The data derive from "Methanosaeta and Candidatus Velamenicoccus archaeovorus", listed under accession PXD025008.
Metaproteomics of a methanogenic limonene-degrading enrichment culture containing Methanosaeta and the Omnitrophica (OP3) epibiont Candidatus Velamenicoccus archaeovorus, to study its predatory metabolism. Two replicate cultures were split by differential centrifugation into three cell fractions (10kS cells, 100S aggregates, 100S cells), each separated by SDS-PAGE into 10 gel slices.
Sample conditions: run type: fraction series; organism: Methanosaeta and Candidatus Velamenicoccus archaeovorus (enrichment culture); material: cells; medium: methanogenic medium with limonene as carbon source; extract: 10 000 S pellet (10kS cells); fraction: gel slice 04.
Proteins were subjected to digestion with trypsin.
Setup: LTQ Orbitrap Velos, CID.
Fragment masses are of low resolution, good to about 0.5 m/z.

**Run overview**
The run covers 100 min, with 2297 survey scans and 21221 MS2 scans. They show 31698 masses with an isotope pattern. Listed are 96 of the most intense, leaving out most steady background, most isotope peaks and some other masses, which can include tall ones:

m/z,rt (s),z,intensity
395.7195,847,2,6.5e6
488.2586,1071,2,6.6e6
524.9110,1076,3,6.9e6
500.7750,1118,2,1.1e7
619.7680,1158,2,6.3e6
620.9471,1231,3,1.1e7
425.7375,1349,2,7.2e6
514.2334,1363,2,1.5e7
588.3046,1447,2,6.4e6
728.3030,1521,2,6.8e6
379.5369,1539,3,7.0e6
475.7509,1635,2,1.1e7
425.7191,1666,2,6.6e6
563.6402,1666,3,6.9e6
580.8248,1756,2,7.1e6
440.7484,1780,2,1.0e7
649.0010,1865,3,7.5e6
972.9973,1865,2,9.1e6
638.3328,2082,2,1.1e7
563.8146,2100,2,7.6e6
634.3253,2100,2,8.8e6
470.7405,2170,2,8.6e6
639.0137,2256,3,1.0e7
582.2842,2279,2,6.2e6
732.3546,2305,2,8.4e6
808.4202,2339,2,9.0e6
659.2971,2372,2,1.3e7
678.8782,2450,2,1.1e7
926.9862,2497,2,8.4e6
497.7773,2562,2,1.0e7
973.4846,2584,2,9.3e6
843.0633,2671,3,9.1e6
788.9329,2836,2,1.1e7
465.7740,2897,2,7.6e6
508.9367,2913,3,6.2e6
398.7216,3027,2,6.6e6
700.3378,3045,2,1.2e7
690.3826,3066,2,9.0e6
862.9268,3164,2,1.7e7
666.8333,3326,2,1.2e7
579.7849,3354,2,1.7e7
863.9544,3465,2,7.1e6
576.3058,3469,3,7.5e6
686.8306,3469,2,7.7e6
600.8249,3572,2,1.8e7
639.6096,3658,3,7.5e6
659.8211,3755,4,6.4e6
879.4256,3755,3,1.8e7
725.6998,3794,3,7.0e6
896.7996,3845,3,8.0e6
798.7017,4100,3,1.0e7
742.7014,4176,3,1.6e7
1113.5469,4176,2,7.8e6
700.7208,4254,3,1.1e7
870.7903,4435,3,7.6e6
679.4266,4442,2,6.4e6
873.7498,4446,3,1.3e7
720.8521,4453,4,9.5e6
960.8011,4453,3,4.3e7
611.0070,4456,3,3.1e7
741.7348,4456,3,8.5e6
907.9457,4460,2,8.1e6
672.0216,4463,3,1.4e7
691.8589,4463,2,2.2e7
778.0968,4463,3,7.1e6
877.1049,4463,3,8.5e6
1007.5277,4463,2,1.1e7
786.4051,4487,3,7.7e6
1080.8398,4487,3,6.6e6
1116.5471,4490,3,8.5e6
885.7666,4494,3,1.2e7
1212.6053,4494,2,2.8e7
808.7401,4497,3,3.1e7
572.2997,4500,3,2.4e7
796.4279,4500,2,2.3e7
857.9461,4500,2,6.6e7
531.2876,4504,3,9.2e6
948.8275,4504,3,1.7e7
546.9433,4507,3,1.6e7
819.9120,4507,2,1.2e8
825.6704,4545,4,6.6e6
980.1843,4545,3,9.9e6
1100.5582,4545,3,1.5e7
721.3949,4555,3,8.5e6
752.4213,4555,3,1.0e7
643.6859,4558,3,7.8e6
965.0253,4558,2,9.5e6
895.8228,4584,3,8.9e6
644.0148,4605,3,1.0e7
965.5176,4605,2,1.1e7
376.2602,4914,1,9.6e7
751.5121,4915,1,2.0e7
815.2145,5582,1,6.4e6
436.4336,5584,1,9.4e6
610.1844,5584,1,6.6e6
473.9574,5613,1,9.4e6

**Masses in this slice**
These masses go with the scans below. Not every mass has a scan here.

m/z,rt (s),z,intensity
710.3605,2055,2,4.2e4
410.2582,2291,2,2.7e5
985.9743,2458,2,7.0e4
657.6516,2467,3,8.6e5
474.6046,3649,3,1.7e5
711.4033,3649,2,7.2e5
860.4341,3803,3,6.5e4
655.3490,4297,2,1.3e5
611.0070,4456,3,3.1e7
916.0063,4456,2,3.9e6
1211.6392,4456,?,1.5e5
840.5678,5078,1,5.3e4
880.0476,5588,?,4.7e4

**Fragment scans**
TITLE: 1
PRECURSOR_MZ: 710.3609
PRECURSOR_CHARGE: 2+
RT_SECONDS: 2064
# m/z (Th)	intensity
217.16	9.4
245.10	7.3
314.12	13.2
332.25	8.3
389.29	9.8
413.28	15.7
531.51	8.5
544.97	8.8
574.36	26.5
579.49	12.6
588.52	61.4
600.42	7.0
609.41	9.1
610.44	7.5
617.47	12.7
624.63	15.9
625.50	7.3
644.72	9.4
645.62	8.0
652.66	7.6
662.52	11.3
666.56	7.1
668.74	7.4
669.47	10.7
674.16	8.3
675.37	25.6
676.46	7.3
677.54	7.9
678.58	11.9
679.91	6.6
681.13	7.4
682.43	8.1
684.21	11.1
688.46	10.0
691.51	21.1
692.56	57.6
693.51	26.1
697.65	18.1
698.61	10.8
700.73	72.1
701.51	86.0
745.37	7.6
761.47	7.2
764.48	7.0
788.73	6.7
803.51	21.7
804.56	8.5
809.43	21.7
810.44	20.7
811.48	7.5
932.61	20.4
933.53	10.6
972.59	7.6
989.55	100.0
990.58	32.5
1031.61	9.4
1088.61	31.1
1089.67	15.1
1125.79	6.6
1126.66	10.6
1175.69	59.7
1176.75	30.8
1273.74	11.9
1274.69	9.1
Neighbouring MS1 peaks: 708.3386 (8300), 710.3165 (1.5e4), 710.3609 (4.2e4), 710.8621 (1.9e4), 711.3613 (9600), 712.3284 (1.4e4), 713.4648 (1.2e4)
Peak labels: 989.55 (y9), 701.51 (p-H2O++), 588.52 (y11++), 1175.69 (y11), 990.58 (y9 13C), 1088.61 (y10), 1176.75 (y11 13C), 574.36 (y5), 675.37 (y6), 803.51 (y7), 932.61 (y8), 413.28 (b4-H2O), 1089.67 (y10 13C), 617.47 (b6), 579.49 (y11-H2O++), 1273.74 (b12), 1126.66 (b11-H2O), 933.53 (y8 13C), 389.29 (y3), 1031.61 (b10), 217.16 (a2), 1274.69 (b12 13C), 544.97 (y10++), 804.56 (y7 13C), 332.25 (b3), 745.37 (b7), 972.59 (y9-NH3), 676.46 (y6 13C), 245.10 (b2), 600.42 (b6-NH3)
Sequences that fit:
  MISVGEQTGQLEK, probability 99%

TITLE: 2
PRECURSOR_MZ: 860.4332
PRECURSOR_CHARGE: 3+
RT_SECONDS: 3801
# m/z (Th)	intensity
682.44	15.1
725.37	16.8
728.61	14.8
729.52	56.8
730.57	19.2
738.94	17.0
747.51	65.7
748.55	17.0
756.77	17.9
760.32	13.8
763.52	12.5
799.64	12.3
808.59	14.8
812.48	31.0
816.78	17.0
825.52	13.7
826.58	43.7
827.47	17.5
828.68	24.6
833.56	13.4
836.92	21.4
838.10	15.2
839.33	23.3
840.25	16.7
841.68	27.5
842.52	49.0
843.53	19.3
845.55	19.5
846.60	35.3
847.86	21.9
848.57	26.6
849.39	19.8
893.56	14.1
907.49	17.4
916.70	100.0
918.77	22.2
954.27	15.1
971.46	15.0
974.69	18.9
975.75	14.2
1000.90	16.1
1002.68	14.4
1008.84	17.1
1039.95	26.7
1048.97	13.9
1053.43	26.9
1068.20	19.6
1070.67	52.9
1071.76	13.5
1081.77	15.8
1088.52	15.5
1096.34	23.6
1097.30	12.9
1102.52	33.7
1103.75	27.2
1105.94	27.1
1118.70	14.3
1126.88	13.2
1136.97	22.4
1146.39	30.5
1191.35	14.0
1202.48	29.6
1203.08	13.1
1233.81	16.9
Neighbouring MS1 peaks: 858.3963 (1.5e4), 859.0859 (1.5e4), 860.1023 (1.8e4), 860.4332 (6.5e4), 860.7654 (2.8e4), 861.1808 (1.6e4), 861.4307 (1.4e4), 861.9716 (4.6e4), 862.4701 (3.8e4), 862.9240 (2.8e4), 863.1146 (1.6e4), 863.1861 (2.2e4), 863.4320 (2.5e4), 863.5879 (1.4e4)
Peak labels: 916.70 (b18++), 747.51 (y7), 1070.67 (b10), 826.58 (b8), 846.60 (y8), 1146.39 (b23++), 1105.94 (y21++), 828.68 (y16++), 974.69 (y9), 827.47 (b8 13C), 748.55 (y7 13C), 1233.81 (b11), 1081.77 (b22++), 1088.52 (y11), 808.59 (b8-H2O), 1002.68 (b20++), 975.75 (y9 13C), 1071.76 (b10 13C)
Sequences that fit:
  VGIVLDQTPFYGEAGGQVGDTGEIR via the M+1 peak, probability 90%

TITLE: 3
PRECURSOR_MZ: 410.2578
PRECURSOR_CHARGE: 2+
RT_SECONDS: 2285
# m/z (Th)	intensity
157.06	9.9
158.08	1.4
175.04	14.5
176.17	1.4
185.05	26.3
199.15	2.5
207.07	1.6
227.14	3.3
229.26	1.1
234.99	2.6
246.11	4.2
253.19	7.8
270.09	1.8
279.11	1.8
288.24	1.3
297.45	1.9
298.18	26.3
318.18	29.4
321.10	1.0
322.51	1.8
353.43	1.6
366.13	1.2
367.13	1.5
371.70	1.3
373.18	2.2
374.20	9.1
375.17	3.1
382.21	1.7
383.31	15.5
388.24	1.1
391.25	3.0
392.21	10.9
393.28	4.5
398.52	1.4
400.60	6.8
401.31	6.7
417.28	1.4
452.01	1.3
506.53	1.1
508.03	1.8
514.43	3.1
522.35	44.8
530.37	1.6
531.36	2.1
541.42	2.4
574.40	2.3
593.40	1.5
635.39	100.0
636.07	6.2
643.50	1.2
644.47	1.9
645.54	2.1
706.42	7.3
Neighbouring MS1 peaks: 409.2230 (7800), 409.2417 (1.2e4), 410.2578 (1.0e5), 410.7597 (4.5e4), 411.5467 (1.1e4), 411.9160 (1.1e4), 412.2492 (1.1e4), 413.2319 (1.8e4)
Peak labels: 635.39 (y5), 522.35 (y4), 318.18 (y5++), 185.05 (b2), 298.18 (b3), 383.31 (a4), 175.04 (y1), 392.21 (y3-NH3), 157.06 (y1-H2O or a2), 706.42 (y6), 401.31 (p-H2O++), 246.11 (y2), 391.25 (y3-H2O), 574.40 (b5)
Sequences that fit:
  LALIYAR, probability 99%

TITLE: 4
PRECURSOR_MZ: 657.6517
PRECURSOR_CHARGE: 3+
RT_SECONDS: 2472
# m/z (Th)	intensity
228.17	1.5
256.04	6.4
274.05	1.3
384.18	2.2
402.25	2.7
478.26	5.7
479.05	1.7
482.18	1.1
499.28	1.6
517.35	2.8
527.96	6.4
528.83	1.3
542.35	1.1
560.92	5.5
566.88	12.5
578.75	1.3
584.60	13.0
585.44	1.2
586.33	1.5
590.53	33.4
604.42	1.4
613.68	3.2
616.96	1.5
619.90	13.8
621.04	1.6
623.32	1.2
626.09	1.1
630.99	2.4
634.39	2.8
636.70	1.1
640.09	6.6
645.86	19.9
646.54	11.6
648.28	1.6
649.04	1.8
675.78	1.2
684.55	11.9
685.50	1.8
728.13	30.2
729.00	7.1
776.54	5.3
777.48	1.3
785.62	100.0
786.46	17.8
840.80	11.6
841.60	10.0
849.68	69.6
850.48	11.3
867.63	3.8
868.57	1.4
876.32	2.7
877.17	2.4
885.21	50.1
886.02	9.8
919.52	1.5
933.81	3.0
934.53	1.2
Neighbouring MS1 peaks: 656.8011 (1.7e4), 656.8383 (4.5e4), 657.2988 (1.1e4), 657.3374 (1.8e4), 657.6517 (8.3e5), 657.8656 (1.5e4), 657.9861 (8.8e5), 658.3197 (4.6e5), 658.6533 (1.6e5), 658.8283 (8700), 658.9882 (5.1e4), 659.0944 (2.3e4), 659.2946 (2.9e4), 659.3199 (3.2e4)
Peak labels: 785.62 (y14++), 849.68 (y15++), 885.21 (y16++), 590.53 (y16+++), 728.13 (y13++), 619.90 (y11++), 584.60 (y10++), 566.88 (y15+++), 684.55 (y12++), 840.80 (y15-H2O++ or y15-NH3++), 527.96 (y9++), 256.04 (b3-H2O), 478.26 (y8++), 517.35 (b5), 402.25 (b4)
Sequences that fit:
  DSAQDSEAIVSINHEVTR, probability 99%

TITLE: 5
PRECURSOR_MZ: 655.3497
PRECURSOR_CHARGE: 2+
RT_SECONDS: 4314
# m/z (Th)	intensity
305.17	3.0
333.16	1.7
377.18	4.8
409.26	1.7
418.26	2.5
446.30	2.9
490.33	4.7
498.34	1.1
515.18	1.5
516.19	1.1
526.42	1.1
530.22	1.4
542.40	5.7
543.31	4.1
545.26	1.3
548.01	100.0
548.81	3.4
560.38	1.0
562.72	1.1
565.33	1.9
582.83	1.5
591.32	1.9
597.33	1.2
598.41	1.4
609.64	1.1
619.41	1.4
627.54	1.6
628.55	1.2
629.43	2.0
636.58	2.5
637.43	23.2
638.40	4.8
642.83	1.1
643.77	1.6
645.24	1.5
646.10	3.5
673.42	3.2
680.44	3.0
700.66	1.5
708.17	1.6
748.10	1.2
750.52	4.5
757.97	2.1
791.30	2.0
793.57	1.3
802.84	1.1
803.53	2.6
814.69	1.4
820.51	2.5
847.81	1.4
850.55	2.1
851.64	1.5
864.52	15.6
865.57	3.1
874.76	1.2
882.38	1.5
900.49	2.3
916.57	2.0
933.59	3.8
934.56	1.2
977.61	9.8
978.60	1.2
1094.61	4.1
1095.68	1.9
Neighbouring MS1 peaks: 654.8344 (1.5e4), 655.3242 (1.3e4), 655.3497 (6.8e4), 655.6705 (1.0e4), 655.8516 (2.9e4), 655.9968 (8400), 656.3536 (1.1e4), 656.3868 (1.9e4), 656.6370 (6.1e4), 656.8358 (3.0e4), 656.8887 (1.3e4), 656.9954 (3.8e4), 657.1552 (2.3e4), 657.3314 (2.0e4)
Peak labels: 637.43 (y5), 864.52 (y7), 977.61 (y8), 542.40 (b6-H2O), 377.18 (y3), 638.40 (y5 13C), 490.33 (y4), 750.52 (y6), 933.59 (b9), 673.42 (b7), 865.57 (y7 13C), 305.17 (a4), 446.30 (b5), 803.53 (b8-NH3), 418.26 (a5), 820.51 (b8), 934.56 (b9 13C), 978.60 (y8 13C)
Sequences that fit:
  GAGFINIFLSDR, probability 99%

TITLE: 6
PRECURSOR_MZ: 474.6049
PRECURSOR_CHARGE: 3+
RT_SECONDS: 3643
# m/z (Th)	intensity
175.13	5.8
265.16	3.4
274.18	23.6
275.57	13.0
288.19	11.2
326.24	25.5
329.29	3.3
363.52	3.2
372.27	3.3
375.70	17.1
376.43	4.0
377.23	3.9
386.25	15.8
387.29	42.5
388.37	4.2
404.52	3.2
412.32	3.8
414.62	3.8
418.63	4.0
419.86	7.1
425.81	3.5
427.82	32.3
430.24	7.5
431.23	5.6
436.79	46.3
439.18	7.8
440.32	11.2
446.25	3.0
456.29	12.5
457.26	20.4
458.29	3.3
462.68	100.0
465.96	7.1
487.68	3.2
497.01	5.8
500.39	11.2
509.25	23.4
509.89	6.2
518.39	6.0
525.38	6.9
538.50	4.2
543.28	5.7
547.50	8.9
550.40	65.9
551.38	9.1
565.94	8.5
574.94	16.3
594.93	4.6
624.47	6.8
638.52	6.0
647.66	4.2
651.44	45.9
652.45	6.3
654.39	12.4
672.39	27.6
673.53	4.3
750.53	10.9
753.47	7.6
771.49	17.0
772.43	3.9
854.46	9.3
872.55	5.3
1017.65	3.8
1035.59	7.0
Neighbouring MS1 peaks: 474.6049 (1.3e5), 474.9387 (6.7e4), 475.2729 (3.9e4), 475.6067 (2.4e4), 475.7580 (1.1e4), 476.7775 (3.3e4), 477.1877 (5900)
Peak labels: 550.40 (y4), 436.79 (b9++), 651.44 (y5), 387.29 (y3), 427.82 (b9-H2O++), 672.39 (b7), 326.24 (y5++), 274.18 (y2), 509.25 (b10-H2O++), 375.70 (y6++), 771.49 (b8), 574.94 (b11++), 386.25 (b8++), 654.39 (b7-H2O), 440.32 (y7++), 750.53 (y6), 854.46 (b9-H2O), 551.38 (y4 13C), 547.50 (y9++), 565.94 (b11-H2O++), 753.47 (b8-H2O), 430.24 (b5), 1035.59 (b10), 525.38 (b6-H2O), 624.47 (b12++), 652.45 (y5 13C), 518.39 (b10++), 497.01 (y8++), 175.13 (y1), 543.28 (b6), 872.55 (b9), 673.53 (b7 13C), 388.37 (y3 13C), 647.66 (y11++), 772.43 (b8 13C), 412.32 (b5-H2O), 329.29 (b4)
Sequences that fit:
  AGSLTLEVTYLVR, probability 99%

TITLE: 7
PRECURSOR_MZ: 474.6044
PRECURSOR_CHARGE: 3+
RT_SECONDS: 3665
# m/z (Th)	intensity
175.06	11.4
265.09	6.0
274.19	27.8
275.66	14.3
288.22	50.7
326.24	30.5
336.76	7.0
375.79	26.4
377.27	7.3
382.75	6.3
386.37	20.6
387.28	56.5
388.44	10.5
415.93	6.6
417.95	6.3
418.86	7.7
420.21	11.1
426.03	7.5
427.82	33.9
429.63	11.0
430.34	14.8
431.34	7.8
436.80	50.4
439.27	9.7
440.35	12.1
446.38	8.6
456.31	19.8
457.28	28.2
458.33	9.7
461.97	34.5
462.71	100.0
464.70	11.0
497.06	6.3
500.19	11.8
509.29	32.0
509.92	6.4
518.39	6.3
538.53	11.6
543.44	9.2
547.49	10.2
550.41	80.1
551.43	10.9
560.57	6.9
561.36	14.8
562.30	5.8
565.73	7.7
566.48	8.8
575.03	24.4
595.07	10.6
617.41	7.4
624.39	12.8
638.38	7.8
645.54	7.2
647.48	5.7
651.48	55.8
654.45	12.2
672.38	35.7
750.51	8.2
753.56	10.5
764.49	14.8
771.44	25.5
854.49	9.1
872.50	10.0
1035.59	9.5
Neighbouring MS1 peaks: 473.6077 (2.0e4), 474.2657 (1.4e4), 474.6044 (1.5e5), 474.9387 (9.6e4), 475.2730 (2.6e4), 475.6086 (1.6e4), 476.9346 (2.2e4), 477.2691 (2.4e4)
The same precursor as scan 6 and at about the same time. Shared peaks include that scan's y5, y5++, y6, y6++, y7++, y8++, y9++ and y11++.
Peak labels: 550.41 (y4), 387.28 (y3), 651.48 (y5), 436.80 (b9++), 672.38 (b7), 427.82 (b9-H2O++), 509.29 (b10-H2O++), 326.24 (y5++), 274.19 (y2), 375.79 (y6++), 771.44 (b8), 575.03 (b11++), 386.37 (b8++), 430.34 (b5), 275.66 (y4++), 624.39 (b12++), 440.35 (y7++), 538.53 (y9-H2O++), 175.06 (y1), 551.43 (y4 13C), 388.44 (y3 13C), 547.49 (y9++), 872.50 (b9), 1035.59 (b10), 543.44 (b6), 854.49 (b9-H2O), 750.51 (y6), 638.38 (y11-H2O++), 565.73 (b11-H2O++), 377.27 (b8-H2O++), 336.76 (b7++), 497.06 (y8++), 518.39 (b10++), 647.48 (y11++)
Sequences that fit:
  AGSLTLEVTYLVR, probability 99%

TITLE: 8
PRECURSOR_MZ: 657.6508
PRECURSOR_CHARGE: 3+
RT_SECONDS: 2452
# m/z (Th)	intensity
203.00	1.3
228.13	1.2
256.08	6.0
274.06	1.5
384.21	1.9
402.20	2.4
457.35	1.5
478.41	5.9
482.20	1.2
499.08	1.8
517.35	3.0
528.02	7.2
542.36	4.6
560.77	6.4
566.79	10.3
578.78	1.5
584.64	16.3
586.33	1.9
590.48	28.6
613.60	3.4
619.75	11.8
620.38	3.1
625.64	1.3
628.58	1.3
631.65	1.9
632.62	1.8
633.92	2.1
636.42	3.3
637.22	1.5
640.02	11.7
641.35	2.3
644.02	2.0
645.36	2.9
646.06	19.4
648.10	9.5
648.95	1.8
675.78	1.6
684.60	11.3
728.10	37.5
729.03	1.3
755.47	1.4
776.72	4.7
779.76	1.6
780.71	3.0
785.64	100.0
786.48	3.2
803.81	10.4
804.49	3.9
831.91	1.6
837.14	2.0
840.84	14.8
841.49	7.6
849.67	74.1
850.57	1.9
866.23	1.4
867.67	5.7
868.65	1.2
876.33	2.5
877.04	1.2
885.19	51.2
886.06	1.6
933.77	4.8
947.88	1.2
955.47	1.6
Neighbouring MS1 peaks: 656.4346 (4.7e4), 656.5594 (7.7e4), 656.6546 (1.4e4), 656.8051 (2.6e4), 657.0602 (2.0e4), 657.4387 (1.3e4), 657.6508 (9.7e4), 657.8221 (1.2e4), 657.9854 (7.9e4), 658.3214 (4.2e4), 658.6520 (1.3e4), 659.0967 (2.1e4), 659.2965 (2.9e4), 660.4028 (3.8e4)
The same precursor as scan 4 and at about the same time. Recurring here: that scan's y9++, y12++, y13++, y14++, y15++, y15+++, y16++ and y16+++.
Peak labels: 785.64 (y14++), 849.67 (y15++), 885.19 (y16++), 728.10 (y13++), 590.48 (y16+++), 584.64 (y10++ or y16-H2O+++), 840.84 (y15-H2O++ or y15-NH3++), 619.75 (y11++ or y17+++), 684.60 (y12++), 566.79 (y15+++), 528.02 (y9++), 256.08 (b3-H2O), 478.41 (y8++), 804.49 (b8), 517.35 (b5), 402.20 (b4), 641.35 (y5)
Sequences that fit:
  DSAQDSEAIVSINHEVTR, probability 99%

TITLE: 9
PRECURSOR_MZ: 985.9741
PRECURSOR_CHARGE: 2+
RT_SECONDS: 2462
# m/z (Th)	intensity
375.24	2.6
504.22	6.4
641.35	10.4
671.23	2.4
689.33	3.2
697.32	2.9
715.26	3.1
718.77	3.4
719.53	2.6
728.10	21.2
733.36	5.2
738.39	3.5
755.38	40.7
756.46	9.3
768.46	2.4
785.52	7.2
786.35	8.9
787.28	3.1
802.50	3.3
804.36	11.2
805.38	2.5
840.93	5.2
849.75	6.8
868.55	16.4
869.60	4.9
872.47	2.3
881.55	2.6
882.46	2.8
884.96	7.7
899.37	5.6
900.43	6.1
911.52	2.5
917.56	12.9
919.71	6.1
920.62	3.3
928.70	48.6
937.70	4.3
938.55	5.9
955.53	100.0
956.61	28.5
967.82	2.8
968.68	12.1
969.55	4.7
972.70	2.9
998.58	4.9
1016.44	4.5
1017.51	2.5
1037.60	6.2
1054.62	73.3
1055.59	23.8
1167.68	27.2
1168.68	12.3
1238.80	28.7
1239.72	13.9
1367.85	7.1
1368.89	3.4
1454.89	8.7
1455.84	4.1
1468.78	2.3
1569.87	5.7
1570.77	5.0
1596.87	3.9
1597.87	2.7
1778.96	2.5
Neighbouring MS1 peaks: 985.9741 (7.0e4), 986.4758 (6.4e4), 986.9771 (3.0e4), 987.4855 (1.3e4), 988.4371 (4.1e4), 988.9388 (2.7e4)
Same neutral mass as scan 4, in a different charge state and at about the same time. Recurring here: that scan's y13++, y14++ and y16++.
Peak labels: 955.53 (y8), 1054.62 (y9), 928.70 (y17++), 755.38 (y6), 1238.80 (y11), 956.61 (y8 13C), 1167.68 (y10), 1055.59 (y9 13C), 728.10 (y13++), 868.55 (y7), 1239.72 (y11 13C), 917.56 (b9), 1168.68 (y10 13C), 804.36 (b8), 641.35 (y5), 756.46 (y6 13C), 786.35 (b8-H2O), 1454.89 (y13), 884.96 (y16++), 785.52 (y14++), 1367.85 (y12), 504.22 (y4), 1037.60 (y9-NH3), 900.43 (b9-NH3), 938.55 (y8-NH3), 1569.87 (y14), 899.37 (b9-H2O), 733.36 (b7), 1570.77 (y14 13C), 869.60 (y7 13C), 998.58 (b10-H2O), 1016.44 (b10), 1455.84 (y13 13C), 1596.87 (b15), 738.39 (y6-NH3), 1368.89 (y12 13C), 715.26 (b7-H2O), 1597.87 (b15 13C), 375.24 (y3), 1778.96 (b17-H2O), 805.38 (b8 13C), 1017.51 (b10 13C)
Sequences that fit:
  DSAQDSEAIVSINHEVTR, probability 99%

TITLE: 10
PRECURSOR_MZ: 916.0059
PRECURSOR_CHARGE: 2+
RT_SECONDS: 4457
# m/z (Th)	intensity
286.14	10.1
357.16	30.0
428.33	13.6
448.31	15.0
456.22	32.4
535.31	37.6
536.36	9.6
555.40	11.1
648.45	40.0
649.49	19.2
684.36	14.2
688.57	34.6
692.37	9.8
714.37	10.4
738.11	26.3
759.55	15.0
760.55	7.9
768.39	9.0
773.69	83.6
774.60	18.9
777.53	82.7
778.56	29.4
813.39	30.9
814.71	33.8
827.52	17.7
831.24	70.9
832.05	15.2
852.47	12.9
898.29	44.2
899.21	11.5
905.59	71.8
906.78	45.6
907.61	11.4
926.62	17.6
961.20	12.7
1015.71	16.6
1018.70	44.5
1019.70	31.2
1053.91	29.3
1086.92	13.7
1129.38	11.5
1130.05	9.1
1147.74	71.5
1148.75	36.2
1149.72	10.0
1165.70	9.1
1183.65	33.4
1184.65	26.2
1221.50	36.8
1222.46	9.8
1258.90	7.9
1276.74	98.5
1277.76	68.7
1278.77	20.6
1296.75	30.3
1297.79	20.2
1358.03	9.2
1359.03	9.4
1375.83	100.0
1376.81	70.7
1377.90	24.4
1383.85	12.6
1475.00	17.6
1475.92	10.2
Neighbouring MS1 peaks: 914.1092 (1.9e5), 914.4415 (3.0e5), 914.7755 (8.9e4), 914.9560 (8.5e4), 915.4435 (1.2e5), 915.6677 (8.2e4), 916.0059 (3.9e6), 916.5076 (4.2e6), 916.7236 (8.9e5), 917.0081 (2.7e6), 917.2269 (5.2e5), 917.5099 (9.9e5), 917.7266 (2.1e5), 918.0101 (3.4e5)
Peak labels: 1375.83 (y12), 1276.74 (y11), 773.69 (y14++), 777.53 (y7), 905.59 (y8), 1147.74 (y10), 831.24 (y15++), 1376.81 (y12 13C), 1277.76 (y11 13C), 906.78 (y8 13C), 1018.70 (y9), 648.45 (y6), 535.31 (y5), 1148.75 (y10 13C), 688.57 (y12++), 1183.65 (b11), 456.22 (b5), 1019.70 (y9 13C), 813.39 (b8), 1296.75 (b12), 357.16 (b4), 778.56 (y7 13C), 738.11 (y13++), 1184.65 (b11 13C), 1297.79 (b12 13C), 649.49 (y6 13C), 1475.00 (y13), 926.62 (b9), 448.31 (y4), 759.55 (y7-H2O), 684.36 (b7), 428.33 (a5), 1383.85 (b13), 555.40 (b6), 1475.92 (y13 13C), 286.14 (b3), 692.37 (b13++), 536.36 (y5 13C), 1165.70 (b11-H2O), 1258.90 (y11-H2O)
Sequences that fit:
  AVDAVVEELKELSTSIK, probability 99%

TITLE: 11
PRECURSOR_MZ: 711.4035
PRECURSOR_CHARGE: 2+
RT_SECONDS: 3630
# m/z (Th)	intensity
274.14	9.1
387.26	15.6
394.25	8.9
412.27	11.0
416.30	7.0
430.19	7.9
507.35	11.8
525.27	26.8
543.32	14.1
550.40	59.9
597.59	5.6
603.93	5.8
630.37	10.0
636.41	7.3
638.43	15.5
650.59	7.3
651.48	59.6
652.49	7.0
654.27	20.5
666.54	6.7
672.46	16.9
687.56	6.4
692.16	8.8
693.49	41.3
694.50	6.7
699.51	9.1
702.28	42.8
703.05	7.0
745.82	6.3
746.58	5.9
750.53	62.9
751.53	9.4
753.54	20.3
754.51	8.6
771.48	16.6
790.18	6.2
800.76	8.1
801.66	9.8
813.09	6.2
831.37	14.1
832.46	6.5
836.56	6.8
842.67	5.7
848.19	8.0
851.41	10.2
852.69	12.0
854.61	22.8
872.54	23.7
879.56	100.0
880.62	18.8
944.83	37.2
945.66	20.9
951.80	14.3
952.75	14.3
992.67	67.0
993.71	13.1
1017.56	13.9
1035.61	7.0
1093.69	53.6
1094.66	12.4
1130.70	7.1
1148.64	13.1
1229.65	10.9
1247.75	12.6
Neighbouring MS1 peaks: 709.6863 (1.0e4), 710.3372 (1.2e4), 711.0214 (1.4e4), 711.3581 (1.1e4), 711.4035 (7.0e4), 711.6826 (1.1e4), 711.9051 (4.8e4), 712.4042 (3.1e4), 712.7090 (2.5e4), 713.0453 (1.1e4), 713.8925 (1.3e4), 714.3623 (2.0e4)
The same neutral mass as scan 6, at another charge and at about the same time. Shared peaks include scan 6's b8, b9, b10, y2, y3, y4, y5 and y6.
Peak labels: 879.56 (y7), 992.67 (y8), 750.53 (y6), 550.40 (y4), 651.48 (y5), 1093.69 (y9), 702.28 (p-H2O++), 525.27 (b6-H2O), 872.54 (b9), 854.61 (b9-H2O), 753.54 (b8-H2O), 880.62 (y7 13C), 672.46 (b7), 771.48 (b8), 387.26 (y3), 638.43 (y11-H2O++), 543.32 (b6), 1017.56 (b10-H2O), 993.71 (y8 13C), 1148.64 (b11), 1247.75 (b12), 1094.66 (y9 13C), 412.27 (b5-H2O), 1229.65 (b12-H2O), 751.53 (y6 13C), 274.14 (y2), 754.51 (b8-H2O 13C), 430.19 (b5), 1130.70 (b11-H2O), 652.49 (y5 13C), 1035.61 (b10), 603.93 (y10++)
Sequences that fit:
  AGSLTLEVTYLVR, probability 99%

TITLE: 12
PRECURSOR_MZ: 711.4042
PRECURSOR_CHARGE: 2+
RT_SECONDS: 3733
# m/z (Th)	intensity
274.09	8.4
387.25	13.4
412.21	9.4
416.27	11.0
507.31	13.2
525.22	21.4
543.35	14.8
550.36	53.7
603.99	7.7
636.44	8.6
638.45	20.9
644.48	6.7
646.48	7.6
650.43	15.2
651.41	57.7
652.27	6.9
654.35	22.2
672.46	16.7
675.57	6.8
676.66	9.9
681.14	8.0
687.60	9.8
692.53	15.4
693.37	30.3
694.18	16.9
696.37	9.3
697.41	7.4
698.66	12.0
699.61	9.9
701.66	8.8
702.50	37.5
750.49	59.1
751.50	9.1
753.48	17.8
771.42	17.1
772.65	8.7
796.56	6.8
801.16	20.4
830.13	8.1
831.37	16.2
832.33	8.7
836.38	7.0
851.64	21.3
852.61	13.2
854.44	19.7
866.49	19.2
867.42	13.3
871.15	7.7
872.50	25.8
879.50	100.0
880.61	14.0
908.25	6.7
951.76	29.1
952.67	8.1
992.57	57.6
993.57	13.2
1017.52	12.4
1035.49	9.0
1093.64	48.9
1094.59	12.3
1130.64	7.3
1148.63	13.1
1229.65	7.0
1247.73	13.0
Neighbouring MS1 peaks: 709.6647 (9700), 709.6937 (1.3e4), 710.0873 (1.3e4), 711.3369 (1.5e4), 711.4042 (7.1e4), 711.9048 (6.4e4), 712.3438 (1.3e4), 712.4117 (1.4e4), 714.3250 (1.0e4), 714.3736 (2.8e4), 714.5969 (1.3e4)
The same neutral mass as scan 6, in a different charge state. The peaks in common include scan 6's b8, b9, b10, y2, y3, y4, y5 and y6.
Peak labels: 879.50 (y7), 750.49 (y6), 651.41 (y5), 992.57 (y8), 550.36 (y4), 1093.64 (y9), 702.50 (p-H2O++), 872.50 (b9), 654.35 (b7-H2O), 854.44 (b9-H2O), 753.48 (b8-H2O), 771.42 (b8), 672.46 (b7), 543.35 (b6), 880.61 (y7 13C), 387.25 (y3), 993.57 (y8 13C), 1148.63 (b11), 1247.73 (b12), 1017.52 (b10-H2O), 1094.59 (y9 13C), 412.21 (b5-H2O), 751.50 (y6 13C), 1035.49 (b10), 274.09 (y2), 603.99 (y10++), 1130.64 (b11-H2O), 1229.65 (b12-H2O), 652.27 (y5 13C), 644.48 (a7)
Sequences that fit:
  AGSLTLEVTYLVR, probability 99%

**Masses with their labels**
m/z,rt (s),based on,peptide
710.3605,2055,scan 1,MISVGEQTGQLEK
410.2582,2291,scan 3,LALIYAR
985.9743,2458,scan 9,DSAQDSEAIVSINHEVTR
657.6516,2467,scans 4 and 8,DSAQDSEAIVSINHEVTR
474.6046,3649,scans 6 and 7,AGSLTLEVTYLVR
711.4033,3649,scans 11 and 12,AGSLTLEVTYLVR
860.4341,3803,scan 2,VGIVLDQTPFYGEAGGQVGDTGEIR via the M+1 peak
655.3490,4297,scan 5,GAGFINIFLSDR
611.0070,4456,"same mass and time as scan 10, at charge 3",AVDAVVEELKELSTSIK
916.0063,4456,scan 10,AVDAVVEELKELSTSIK
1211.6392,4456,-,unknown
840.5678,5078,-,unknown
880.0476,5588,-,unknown